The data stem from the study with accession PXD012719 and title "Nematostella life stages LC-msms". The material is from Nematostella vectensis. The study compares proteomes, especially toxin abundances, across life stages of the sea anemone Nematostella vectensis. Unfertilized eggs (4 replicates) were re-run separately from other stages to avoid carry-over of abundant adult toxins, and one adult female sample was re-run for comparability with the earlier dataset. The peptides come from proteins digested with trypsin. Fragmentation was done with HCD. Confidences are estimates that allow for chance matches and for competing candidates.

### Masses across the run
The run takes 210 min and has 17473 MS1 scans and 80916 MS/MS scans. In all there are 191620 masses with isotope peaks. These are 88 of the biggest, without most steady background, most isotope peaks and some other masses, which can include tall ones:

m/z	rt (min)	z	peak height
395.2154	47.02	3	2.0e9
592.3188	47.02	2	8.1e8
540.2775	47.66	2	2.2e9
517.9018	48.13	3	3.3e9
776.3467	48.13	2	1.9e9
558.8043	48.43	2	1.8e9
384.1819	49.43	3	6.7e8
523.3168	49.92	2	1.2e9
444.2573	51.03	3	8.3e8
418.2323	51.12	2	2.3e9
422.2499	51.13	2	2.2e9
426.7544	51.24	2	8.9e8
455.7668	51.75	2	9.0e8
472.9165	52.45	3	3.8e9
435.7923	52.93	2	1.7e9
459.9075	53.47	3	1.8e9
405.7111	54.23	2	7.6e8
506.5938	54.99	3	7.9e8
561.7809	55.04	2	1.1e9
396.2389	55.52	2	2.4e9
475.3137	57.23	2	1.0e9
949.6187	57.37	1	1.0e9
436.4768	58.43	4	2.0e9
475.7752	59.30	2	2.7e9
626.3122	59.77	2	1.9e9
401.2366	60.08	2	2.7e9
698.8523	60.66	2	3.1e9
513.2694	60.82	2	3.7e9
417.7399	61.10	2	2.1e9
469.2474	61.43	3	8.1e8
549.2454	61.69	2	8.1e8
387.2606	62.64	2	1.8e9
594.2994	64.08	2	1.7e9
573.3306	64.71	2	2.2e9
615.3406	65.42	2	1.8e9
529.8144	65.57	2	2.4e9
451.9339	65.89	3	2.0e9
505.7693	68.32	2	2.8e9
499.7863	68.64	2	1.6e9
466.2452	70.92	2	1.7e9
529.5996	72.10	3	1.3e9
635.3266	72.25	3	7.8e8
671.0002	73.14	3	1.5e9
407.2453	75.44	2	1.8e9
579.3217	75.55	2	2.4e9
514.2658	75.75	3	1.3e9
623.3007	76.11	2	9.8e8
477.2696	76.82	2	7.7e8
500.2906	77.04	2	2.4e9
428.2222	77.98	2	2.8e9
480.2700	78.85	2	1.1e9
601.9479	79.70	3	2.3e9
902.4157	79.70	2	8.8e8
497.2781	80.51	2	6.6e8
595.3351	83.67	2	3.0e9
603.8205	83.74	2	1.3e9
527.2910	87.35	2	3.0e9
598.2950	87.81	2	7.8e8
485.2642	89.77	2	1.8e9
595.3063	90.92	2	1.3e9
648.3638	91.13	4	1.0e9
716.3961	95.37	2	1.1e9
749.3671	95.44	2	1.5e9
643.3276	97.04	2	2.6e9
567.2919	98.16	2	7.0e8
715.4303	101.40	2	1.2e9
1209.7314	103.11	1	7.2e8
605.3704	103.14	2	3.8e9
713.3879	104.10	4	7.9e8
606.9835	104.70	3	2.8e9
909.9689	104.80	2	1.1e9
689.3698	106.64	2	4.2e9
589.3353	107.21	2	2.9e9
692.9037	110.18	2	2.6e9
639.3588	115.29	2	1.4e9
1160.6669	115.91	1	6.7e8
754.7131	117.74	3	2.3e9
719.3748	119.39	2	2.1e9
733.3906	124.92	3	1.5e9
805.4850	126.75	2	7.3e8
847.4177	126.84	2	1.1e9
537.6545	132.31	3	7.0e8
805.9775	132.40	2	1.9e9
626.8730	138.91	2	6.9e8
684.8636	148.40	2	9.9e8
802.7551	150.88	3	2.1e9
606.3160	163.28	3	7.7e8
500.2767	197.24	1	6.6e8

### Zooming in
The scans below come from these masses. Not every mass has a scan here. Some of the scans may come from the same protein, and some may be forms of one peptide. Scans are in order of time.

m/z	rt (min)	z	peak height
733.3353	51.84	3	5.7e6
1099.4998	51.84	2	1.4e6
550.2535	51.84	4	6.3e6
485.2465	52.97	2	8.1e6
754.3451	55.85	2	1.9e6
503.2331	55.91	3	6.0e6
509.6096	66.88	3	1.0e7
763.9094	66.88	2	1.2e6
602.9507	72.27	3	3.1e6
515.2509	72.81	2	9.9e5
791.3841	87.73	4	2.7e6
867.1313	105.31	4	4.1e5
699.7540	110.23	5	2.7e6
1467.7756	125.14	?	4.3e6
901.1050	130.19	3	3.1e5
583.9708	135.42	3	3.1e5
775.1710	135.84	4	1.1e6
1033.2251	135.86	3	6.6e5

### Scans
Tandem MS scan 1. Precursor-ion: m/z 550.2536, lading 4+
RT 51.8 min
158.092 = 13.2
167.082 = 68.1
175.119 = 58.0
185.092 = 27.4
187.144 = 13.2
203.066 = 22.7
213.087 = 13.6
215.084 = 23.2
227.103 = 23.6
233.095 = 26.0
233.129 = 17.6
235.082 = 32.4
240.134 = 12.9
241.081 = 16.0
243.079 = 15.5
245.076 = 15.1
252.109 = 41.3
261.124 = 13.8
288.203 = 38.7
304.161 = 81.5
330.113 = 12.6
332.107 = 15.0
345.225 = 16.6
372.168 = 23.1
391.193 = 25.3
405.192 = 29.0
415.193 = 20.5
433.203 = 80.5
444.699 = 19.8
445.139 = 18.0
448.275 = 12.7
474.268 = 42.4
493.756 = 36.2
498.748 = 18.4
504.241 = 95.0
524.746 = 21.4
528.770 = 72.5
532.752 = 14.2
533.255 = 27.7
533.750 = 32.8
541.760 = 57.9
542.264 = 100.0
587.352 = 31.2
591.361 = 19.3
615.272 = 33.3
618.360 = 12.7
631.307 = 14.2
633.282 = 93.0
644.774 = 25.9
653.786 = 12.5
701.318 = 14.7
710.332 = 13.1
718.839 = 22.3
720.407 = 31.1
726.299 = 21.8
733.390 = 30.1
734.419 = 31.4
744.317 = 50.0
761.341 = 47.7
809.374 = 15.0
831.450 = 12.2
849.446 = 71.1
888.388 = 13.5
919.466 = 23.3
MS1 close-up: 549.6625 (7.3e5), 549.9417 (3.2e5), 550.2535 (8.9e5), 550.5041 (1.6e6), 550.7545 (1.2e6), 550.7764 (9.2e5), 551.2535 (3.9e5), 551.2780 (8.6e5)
Labelled peaks: 158.092 -> y1-NH3 | 175.119 -> y1 | 233.095 -> a2 | 243.079 -> b2-H2O | 304.161 -> y2 | 330.113 -> b3-H2O | 332.107 -> internal-SDE | 372.168 -> y6-H2O^2+ | 415.193 -> y3-H2O | 433.203 -> y3 | 445.139 -> b4-H2O | 504.241 -> y4 | 615.272 -> y5-H2O | 633.282 -> y5 | 653.786 -> b11-H2O^2+ | 710.332 -> b12-H2O^2+ | 744.317 -> y6-NH3 | 761.341 -> y6
Peptide candidates:
- EMSDEDKKPYTIQEAEER [probable, 90%]
Source protein: HMG box domain-containing protein (NEMVEDRAFT_v1g185184, A7S3C7)

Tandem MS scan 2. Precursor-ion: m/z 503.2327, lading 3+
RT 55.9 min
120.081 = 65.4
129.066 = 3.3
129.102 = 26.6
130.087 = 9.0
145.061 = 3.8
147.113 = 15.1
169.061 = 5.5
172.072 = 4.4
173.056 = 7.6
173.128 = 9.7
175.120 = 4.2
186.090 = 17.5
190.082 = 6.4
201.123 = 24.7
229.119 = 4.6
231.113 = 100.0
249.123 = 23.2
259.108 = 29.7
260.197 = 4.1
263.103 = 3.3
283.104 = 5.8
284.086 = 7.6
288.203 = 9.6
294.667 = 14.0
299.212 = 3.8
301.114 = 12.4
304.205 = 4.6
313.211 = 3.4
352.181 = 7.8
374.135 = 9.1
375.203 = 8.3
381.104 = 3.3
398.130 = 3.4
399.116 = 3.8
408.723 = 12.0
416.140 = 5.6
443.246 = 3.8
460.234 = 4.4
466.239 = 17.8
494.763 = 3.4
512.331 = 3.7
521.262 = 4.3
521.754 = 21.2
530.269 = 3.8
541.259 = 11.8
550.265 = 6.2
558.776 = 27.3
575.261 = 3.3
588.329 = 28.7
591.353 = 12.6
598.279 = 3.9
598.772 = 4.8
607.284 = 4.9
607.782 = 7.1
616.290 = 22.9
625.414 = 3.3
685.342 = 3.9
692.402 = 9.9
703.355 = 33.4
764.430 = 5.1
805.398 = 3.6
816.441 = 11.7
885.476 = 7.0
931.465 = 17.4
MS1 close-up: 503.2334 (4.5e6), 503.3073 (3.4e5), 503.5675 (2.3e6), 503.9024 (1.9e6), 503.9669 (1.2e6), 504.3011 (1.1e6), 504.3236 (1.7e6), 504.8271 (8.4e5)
Labelled peaks: 120.081 -> immonium F | 129.102 -> y1-H2O | 130.087 -> y1-NH3 | 145.061 -> internal-DG-CO | 147.113 -> y1 | 173.056 -> internal-DG | 201.123 -> internal-DL-CO | 229.119 -> internal-DL | 249.123 -> a2 | 259.108 -> b2-H2O | 263.103 -> internal-FD | 294.667 -> y5^2+ | 301.114 -> internal-DGQ | 352.181 -> y6^2+ | 374.135 -> b3-H2O | 375.203 -> y3 | 408.723 -> y7^2+ | 416.140 -> internal-DGQD | 466.239 -> y8^2+ | 521.262 -> y9-H2O^2+ | 521.754 -> y9-NH3^2+ | 530.269 -> y9^2+ | 550.265 -> y10-NH3^2+ | 558.776 -> y10^2+ | 588.329 -> y5 | 607.284 -> y11-H2O^2+ | 607.782 -> y11-NH3^2+ | 616.290 -> y11^2+ | 685.342 -> y6-H2O | 703.355 -> y6 | 816.441 -> y7 | 931.465 -> y8
Peptide candidates:
- EFDGQDLDGRPMK [confident, 99%]
Source protein: RRM domain-containing protein (NEMVEDRAFT_v1g76367, A7T3T1)

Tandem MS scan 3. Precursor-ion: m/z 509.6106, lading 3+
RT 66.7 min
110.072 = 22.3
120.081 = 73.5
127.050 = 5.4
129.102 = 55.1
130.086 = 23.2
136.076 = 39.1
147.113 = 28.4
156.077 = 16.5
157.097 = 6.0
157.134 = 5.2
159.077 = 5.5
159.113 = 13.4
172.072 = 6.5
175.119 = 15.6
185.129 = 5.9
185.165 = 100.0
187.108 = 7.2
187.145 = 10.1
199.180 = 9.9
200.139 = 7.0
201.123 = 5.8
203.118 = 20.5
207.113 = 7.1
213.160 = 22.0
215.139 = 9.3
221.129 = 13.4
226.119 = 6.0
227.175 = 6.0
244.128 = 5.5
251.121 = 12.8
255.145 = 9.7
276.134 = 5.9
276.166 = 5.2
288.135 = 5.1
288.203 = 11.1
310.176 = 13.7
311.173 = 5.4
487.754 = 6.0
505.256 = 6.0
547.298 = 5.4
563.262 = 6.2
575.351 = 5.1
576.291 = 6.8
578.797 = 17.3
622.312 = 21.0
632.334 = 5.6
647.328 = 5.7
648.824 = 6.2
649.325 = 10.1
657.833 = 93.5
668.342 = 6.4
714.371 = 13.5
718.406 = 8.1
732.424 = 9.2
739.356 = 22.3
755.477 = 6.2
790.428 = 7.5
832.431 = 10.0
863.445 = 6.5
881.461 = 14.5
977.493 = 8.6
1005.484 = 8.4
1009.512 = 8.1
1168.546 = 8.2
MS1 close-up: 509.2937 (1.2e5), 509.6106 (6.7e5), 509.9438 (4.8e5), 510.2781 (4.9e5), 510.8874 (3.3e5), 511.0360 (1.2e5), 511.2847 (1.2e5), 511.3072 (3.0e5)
Labelled peaks: 120.081 -> immonium F | 129.102 -> y1-H2O | 130.086 -> y1-NH3 | 136.076 -> immonium Y | 147.113 -> y1 | 157.134 -> internal-IA-CO | 159.077 -> internal-AS | 185.129 -> internal-IA | 185.165 -> a2 | 213.160 -> b2 | 276.134 -> internal-FQ | 310.176 -> y2 | 578.797 -> y9^2+ | 622.312 -> y10^2+ | 648.824 -> y11-H2O^2+ | 649.325 -> y11-NH3^2+ | 657.833 -> y11^2+ | 668.342 -> y5 | 714.371 -> y12^2+ | 881.461 -> y7 | 1009.512 -> y8
Peptide candidates:
- VIASFQGRPNFYK [confident, 99%]
Source protein: Tudor domain-containing protein (NEMVEDRAFT_v1g248415, A7T0X8)

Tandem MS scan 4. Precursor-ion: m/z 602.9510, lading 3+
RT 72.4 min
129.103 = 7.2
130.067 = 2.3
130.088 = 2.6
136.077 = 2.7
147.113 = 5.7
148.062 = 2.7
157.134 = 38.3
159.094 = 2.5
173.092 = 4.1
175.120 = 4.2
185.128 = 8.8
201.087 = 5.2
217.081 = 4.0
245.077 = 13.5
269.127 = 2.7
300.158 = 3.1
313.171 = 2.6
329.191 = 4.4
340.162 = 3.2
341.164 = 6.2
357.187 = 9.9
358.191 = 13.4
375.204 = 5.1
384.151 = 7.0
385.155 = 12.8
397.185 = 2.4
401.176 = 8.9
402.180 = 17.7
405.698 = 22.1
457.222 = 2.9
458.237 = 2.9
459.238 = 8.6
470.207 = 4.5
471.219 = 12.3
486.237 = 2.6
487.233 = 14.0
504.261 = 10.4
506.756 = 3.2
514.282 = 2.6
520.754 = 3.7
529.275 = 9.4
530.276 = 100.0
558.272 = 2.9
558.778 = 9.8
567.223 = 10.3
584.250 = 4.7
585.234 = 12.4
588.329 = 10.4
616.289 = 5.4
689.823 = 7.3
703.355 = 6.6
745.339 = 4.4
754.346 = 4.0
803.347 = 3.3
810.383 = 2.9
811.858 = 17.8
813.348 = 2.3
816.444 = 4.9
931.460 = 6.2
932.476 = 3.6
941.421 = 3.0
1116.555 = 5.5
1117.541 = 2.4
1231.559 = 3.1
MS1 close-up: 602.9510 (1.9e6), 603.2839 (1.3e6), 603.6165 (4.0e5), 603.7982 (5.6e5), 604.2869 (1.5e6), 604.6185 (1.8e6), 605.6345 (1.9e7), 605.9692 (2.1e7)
Against scan 2, this peptide measures about 299.15 Da heavier. Shared peaks include that scan's y3, y5, y6, y7, y8, y9^2+, y10^2+ and y11^2+.
Labelled peaks: 129.103 -> y1-H2O | 130.088 -> y1-NH3 | 147.113 -> y1 | 157.134 -> a2 | 185.128 -> b2 | 217.081 -> internal-DE-CO | 245.077 -> internal-DE | 300.158 -> b3 | 375.204 -> y3 | 514.282 -> y4-NH3 | 530.276 -> y9^2+ | 558.778 -> y10^2+ | 588.329 -> y5 | 616.289 -> y11^2+ | 689.823 -> y12^2+ | 703.355 -> y6 | 745.339 -> y13-H2O^2+ | 754.346 -> y13^2+ | 803.347 -> y14-NH3^2+ | 811.858 -> y14^2+ | 816.444 -> y7 | 931.460 -> y8 | 1116.555 -> y10 | 1231.559 -> y11
Peptide candidates:
- AIDEFDGQDLDGRPMK [confident, 99%]
Source protein: RRM domain-containing protein (NEMVEDRAFT_v1g76367, A7T3T1)

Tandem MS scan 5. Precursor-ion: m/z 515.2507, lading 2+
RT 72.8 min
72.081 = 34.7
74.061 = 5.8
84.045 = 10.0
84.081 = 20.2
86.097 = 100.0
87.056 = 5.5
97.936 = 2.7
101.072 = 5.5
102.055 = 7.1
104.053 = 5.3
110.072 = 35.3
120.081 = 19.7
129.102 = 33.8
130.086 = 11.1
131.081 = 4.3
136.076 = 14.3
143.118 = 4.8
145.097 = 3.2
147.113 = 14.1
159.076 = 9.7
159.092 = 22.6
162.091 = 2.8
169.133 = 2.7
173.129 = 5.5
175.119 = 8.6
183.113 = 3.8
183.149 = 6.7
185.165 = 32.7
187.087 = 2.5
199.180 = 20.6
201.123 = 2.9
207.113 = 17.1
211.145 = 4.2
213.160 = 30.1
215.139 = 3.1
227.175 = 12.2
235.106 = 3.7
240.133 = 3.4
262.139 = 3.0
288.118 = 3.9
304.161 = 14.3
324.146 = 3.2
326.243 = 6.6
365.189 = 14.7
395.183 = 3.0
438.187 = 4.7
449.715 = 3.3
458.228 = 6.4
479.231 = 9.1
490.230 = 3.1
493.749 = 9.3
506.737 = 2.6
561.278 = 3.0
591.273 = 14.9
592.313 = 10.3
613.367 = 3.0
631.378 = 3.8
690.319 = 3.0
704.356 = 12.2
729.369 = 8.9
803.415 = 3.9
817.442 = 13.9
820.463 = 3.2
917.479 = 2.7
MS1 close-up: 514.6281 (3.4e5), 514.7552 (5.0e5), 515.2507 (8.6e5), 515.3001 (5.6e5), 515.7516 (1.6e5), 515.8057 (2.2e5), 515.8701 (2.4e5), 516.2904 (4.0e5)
Labelled peaks: 84.081 -> immonium K-NH3 | 86.097 -> immonium L/I | 87.056 -> a1 | 104.053 -> immonium M | 110.072 -> immonium H | 129.102 -> y1-H2O | 130.086 -> y1-NH3 | 147.113 -> y1 | 159.092 -> immonium W | 365.189 -> y7^2+ | 438.187 -> b3 | 449.715 -> y8-NH3^2+ | 458.228 -> y8^2+ | 479.231 -> y5 | 506.737 -> precursor-NH3^2+ | 592.313 -> y6 | 729.369 -> y7
Peptide candidates:
- (carb)-AWHLGSGMK [likely, 70%]
Source protein: Sodium/calcium exchanger membrane region domain-containing protein (NEMVEDRAFT_v1g214543, A7SMH8), if the peptide is right

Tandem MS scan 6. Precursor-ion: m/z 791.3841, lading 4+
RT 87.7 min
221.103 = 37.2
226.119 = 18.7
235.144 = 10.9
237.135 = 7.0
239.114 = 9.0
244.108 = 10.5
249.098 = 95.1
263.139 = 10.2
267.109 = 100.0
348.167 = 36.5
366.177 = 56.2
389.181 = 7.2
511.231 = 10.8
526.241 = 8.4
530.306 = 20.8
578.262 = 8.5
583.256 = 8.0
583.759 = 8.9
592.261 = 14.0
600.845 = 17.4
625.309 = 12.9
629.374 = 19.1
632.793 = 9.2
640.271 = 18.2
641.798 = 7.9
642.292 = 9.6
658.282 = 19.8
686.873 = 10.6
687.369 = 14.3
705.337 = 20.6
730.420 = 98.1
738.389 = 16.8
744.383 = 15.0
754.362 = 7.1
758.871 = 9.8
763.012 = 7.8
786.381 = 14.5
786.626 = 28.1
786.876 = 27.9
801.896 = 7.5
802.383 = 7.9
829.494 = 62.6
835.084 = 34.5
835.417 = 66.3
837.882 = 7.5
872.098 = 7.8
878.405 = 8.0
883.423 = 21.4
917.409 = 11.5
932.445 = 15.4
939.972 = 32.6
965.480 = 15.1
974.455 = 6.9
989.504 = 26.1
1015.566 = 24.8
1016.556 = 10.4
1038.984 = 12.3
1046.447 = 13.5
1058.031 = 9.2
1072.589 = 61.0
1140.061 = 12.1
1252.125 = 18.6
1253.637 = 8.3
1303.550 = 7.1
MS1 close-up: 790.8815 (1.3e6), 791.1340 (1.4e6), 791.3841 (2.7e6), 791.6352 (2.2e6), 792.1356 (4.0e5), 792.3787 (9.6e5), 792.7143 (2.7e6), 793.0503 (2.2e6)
Labelled peaks: 226.119 -> internal-PQ | 235.144 -> internal-VY-CO | 237.135 -> internal-HV | 239.114 -> a2 | 244.108 -> internal-GW | 249.098 -> b2-H2O | 263.139 -> internal-VY | 267.109 -> b2 | 348.167 -> b3-H2O | 366.177 -> b3 | 389.181 -> internal-PQY | 511.231 -> b4-H2O | 526.241 -> internal-PQYH | 530.306 -> y4 | 583.256 -> b9-H2O^2+ | 583.759 -> b9-H2O^2+ M+1 | 592.261 -> b9^2+ | 600.845 -> y10^2+ | 625.309 -> internal-PQYHV | 629.374 -> y5 | 632.793 -> b10-H2O^2+ | 640.271 -> b5-H2O | 641.798 -> b10^2+ | 658.282 -> b5 | 686.873 -> y12^2+ | 687.369 -> y12^2+ M+1 | 730.420 -> y6 | 738.389 -> internal-PQYHVI | 744.383 -> y13^2+ | 786.381 -> precursor-H2O^4+ | 786.626 -> precursor-NH3^4+ | 786.876 -> precursor-NH3^4+ M+1 | 801.896 -> y14^2+ | 829.494 -> y7 | 835.084 -> y21^3+ | 835.417 -> y21^3+ M+1 | 883.423 -> y15^2+ | 932.445 -> y23^3+ | 939.972 -> y16^2+ | 965.480 -> y24^3+ | 989.504 -> y17^2+ | 1015.566 -> y8 | 1046.447 -> b8 | 1058.031 -> y18^2+ | 1072.589 -> y9 | 1252.125 -> y21^2+
Peptide candidates:
- EHVYEPQYHVIYDDGDKGWVTVNQLR picked at isotope +2 [confident, 99%]
Source protein: Tudor domain-containing protein (NEMVEDRAFT_v1g248415, A7T0X8)

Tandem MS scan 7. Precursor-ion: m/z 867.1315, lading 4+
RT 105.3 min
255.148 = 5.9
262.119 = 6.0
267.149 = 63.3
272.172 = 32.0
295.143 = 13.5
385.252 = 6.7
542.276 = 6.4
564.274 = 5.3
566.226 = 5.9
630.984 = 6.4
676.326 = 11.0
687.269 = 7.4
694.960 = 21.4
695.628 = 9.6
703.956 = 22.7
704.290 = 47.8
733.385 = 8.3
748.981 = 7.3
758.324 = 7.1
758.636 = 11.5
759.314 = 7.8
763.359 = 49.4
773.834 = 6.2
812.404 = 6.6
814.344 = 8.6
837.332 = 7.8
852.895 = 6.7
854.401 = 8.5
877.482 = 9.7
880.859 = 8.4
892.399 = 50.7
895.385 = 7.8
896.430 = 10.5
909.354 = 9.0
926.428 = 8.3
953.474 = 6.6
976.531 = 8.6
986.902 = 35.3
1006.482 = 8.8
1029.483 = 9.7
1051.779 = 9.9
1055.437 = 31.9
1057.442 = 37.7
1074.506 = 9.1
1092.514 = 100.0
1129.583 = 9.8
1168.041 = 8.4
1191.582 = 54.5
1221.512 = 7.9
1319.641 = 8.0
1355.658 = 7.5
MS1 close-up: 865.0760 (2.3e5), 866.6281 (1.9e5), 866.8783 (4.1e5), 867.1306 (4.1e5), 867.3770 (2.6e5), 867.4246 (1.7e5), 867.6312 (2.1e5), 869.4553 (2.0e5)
Labelled peaks: 255.148 -> y2-NH3 | 267.149 -> a2 | 272.172 -> y2 | 295.143 -> b2 | 385.252 -> y3 | 566.226 -> b8^2+ | 676.326 -> y5 | 687.269 -> b5 | 703.956 -> b16^3+ | 704.290 -> b10^2+ | 763.359 -> y6 | 837.332 -> b12^2+ | 880.859 -> b13^2+ | 892.399 -> y7 | 986.902 -> b15^2+ | 1055.437 -> b16^2+ | 1074.506 -> y9-H2O | 1092.514 -> y9 | 1191.582 -> y10 | 1221.512 -> b19-NH3^2+
Peptide candidates:
- FFDNYC(cam)HFYIHESPDHYVSLESC(cam)MLPR picked at isotope +2 [confident, 99%]
Source protein: Tudor domain-containing protein (NEMVEDRAFT_v1g248415, A7T0X8)

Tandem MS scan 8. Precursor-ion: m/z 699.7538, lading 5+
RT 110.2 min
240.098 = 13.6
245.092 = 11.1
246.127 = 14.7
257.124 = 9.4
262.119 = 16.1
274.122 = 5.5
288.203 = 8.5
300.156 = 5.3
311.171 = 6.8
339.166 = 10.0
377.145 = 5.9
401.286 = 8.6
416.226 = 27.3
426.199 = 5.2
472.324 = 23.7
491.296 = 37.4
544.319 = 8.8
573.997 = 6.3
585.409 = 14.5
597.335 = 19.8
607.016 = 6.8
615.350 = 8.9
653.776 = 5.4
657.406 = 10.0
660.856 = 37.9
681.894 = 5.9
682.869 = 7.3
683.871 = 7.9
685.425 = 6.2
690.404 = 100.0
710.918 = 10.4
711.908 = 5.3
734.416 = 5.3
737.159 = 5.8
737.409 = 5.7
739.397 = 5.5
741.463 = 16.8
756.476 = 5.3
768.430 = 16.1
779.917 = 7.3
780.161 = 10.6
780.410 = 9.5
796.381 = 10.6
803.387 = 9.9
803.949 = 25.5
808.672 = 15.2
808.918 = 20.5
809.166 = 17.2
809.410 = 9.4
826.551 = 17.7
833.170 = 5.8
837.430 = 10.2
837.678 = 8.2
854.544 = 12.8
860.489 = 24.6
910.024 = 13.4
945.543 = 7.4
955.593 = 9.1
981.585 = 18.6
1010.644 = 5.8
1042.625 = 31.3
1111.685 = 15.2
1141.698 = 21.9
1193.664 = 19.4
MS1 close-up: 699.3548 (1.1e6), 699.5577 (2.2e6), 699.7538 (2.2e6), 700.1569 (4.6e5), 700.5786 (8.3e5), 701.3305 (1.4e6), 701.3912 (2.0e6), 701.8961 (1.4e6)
Labelled peaks: 245.092 -> b2-NH3 | 262.119 -> b2 | 300.156 -> internal-DIA | 377.145 -> b3 | 416.226 -> y4 | 491.296 -> y9^2+ | 544.319 -> y5 | 573.997 -> y16^3+ | 597.335 -> y11^2+ | 607.016 -> y17^3+ | 657.406 -> y6 | 710.918 -> y13^2+ | 756.476 -> y7 | 768.430 -> y14^2+ | 803.949 -> y15^2+ | 860.489 -> y16^2+ | 910.024 -> y17^2+ | 945.543 -> y18^2+ | 981.585 -> y9 | 1193.664 -> y11
Peptide candidates:
- FNDGDTISHDIADTTAVLADVKPDPQVLKPGSR picked at isotope +2 [probable, 85%]
Source protein: Tudor domain-containing protein (NEMVEDRAFT_v1g248415, A7T0X8)

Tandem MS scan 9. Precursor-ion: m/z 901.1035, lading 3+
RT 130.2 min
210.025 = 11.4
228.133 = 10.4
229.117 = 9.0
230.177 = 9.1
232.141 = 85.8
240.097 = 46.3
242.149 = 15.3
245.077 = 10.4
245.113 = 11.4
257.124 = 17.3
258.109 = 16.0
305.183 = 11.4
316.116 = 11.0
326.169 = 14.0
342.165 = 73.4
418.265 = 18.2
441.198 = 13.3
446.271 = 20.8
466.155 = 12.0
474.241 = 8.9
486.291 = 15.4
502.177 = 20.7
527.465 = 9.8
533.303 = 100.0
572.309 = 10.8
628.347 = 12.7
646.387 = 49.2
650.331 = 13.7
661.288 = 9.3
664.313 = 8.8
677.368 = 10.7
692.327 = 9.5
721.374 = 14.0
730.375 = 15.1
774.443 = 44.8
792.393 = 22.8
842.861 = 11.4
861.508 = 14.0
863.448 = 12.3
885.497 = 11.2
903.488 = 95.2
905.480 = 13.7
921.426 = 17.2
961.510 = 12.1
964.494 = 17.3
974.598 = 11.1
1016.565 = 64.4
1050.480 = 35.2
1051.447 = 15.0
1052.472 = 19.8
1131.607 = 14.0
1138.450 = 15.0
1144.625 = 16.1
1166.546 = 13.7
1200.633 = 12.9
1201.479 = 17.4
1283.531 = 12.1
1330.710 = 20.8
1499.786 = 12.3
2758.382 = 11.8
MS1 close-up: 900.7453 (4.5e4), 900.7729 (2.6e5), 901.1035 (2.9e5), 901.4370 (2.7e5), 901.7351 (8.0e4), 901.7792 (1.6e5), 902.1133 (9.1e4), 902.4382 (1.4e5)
Labelled peaks: 228.133 -> internal-VQ | 229.117 -> internal-LD | 232.141 -> y2 | 240.097 -> b3-H2O | 242.149 -> internal-QL | 245.077 -> internal-ED | 257.124 -> internal-QQ | 258.109 -> b3 | 316.116 -> internal-AED | 326.169 -> internal-DPL | 441.198 -> internal-DPLD | 446.271 -> y4 | 502.177 -> b5 | 533.303 -> y5 | 646.387 -> y6 | 774.443 -> y7 | 903.488 -> y8 | 1016.565 -> y9 | 1144.625 -> y10 | 1201.479 -> b12
Peptide candidates:
- EGAEDPLDDTGTVQQQLEQLSTIGR picked at isotope +1 [probable, 90%]
Source protein: Importin N-terminal domain-containing protein (NEMVEDRAFT_v1g30364, A7RIM5)

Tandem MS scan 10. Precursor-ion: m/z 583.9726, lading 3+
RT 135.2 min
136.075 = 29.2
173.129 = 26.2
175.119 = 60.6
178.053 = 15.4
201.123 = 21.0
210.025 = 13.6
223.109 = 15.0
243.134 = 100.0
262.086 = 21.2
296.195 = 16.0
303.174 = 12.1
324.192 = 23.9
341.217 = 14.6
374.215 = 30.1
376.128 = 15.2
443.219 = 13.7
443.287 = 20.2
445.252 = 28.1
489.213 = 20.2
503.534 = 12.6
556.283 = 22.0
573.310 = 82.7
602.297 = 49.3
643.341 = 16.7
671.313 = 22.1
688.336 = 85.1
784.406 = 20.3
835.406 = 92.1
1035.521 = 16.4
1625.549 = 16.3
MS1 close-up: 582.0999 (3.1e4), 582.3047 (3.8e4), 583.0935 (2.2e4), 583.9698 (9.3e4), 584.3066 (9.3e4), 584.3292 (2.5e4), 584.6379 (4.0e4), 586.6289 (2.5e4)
Labelled peaks: 173.129 -> internal-IS-CO | 175.119 -> y1 | 201.123 -> internal-IS | 262.086 -> b2 | 303.174 -> y2 | 341.217 -> internal-NLL | 374.215 -> y3 | 376.128 -> b3 | 445.252 -> y4 | 489.213 -> b4 | 556.283 -> y5-NH3 | 573.310 -> y5 | 602.297 -> b5 | 671.313 -> y6-NH3 | 688.336 -> y6 | 784.406 -> b7-H2O | 835.406 -> y7 | 1035.521 -> y9
Peptide candidates:
- TC(cam)NLLISLFDQAAQR [confident, 99%]
Source protein: Importin N-terminal domain-containing protein (NEMVEDRAFT_v1g30364, A7RIM5)

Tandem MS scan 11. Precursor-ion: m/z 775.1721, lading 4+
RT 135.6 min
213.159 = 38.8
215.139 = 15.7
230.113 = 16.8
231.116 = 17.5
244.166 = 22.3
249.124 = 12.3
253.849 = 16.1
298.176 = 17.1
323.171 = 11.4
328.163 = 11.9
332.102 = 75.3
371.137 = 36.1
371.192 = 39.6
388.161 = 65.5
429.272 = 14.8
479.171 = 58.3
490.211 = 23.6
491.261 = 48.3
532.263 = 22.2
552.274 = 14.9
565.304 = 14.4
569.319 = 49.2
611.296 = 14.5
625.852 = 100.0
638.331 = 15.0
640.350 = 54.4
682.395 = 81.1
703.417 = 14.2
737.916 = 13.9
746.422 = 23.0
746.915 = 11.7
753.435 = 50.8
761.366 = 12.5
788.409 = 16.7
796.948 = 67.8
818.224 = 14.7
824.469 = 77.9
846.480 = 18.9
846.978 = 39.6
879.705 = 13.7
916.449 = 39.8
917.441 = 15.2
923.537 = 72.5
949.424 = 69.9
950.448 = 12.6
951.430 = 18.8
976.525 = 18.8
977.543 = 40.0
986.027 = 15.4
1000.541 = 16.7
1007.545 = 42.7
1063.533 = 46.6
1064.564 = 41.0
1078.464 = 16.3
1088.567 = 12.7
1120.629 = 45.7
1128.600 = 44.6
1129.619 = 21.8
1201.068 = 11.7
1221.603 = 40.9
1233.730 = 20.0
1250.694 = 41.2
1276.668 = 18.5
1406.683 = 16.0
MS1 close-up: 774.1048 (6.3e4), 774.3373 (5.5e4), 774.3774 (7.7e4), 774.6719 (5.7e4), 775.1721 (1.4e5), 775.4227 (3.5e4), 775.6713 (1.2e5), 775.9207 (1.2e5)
Labelled peaks: 213.159 -> b2 | 323.171 -> internal-PAPG | 328.163 -> internal-GGNV | 491.261 -> internal-PAPGPA | 569.319 -> y5 | 625.852 -> y13^2+ | 640.350 -> y6 | 682.395 -> y14^2+ | 703.417 -> b8 | 737.916 -> y15-NH3^2+ | 746.422 -> y15^2+ | 753.435 -> y7 | 796.948 -> y16^2+ | 824.469 -> y8 | 846.480 -> y17^2+ | 923.537 -> y9 | 976.525 -> y19-H2O^2+ | 1000.541 -> b11 | 1128.600 -> b12 | 1250.694 -> y13
Peptide candidates:
- IVPAPGPAPEAQFMVTQIGGNVVALASVAHR [probable, 90%]
Source protein: Tudor domain-containing protein (NEMVEDRAFT_v1g248415, A7T0X8)

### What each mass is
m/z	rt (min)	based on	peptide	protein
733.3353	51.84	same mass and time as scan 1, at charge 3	EMSDEDKKPYTIQEAEER	HMG box domain-containing protein (A7S3C7)
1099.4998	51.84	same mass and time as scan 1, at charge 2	EMSDEDKKPYTIQEAEER	HMG box domain-containing protein (A7S3C7)
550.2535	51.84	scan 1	EMSDEDKKPYTIQEAEER	HMG box domain-containing protein (A7S3C7)
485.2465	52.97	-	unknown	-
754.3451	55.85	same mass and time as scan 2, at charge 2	EFDGQDLDGRPMK	RRM domain-containing protein (A7T3T1)
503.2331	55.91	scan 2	EFDGQDLDGRPMK	RRM domain-containing protein (A7T3T1)
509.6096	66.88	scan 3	VIASFQGRPNFYK	Tudor domain-containing protein (A7T0X8)
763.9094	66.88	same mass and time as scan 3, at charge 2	VIASFQGRPNFYK	Tudor domain-containing protein (A7T0X8)
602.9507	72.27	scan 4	AIDEFDGQDLDGRPMK	RRM domain-containing protein (A7T3T1)
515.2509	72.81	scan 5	(carb)-AWHLGSGMK (uncertain)	Sodium/calcium exchanger membrane region domain-containing protein (A7SMH8), if the peptide is right
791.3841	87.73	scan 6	EHVYEPQYHVIYDDGDKGWVTVNQLR picked at isotope +2	Tudor domain-containing protein (A7T0X8)
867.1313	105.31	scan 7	FFDNYC(cam)HFYIHESPDHYVSLESC(cam)MLPR picked at isotope +2	Tudor domain-containing protein (A7T0X8)
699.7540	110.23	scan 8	FNDGDTISHDIADTTAVLADVKPDPQVLKPGSR picked at isotope +2	Tudor domain-containing protein (A7T0X8)
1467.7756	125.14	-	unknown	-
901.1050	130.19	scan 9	EGAEDPLDDTGTVQQQLEQLSTIGR picked at isotope +1	Importin N-terminal domain-containing protein (A7RIM5)
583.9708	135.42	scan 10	TC(cam)NLLISLFDQAAQR	Importin N-terminal domain-containing protein (A7RIM5)
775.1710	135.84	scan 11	IVPAPGPAPEAQFMVTQIGGNVVALASVAHR	Tudor domain-containing protein (A7T0X8)
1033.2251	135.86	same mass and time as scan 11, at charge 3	IVPAPGPAPEAQFMVTQIGGNVVALASVAHR	Tudor domain-containing protein (A7T0X8)

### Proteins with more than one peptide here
- Scans 2 and 4: 2 peptides of RRM domain-containing protein (NEMVEDRAFT_v1g76367, A7T3T1). These scans cover residues 63-78 of its 88 residues.
- Scans 3, 6, 7, 8 and 11: 5 peptides of Tudor domain-containing protein (NEMVEDRAFT_v1g248415, A7T0X8). These scans cover residues 81-113, 357-369, 495-551 and 566-592 of its 747 residues.
- Scans 9 and 10: 2 peptides of Importin N-terminal domain-containing protein (NEMVEDRAFT_v1g30364, A7RIM5). These scans cover residues 420-444 and 450-464 of its 1068 residues.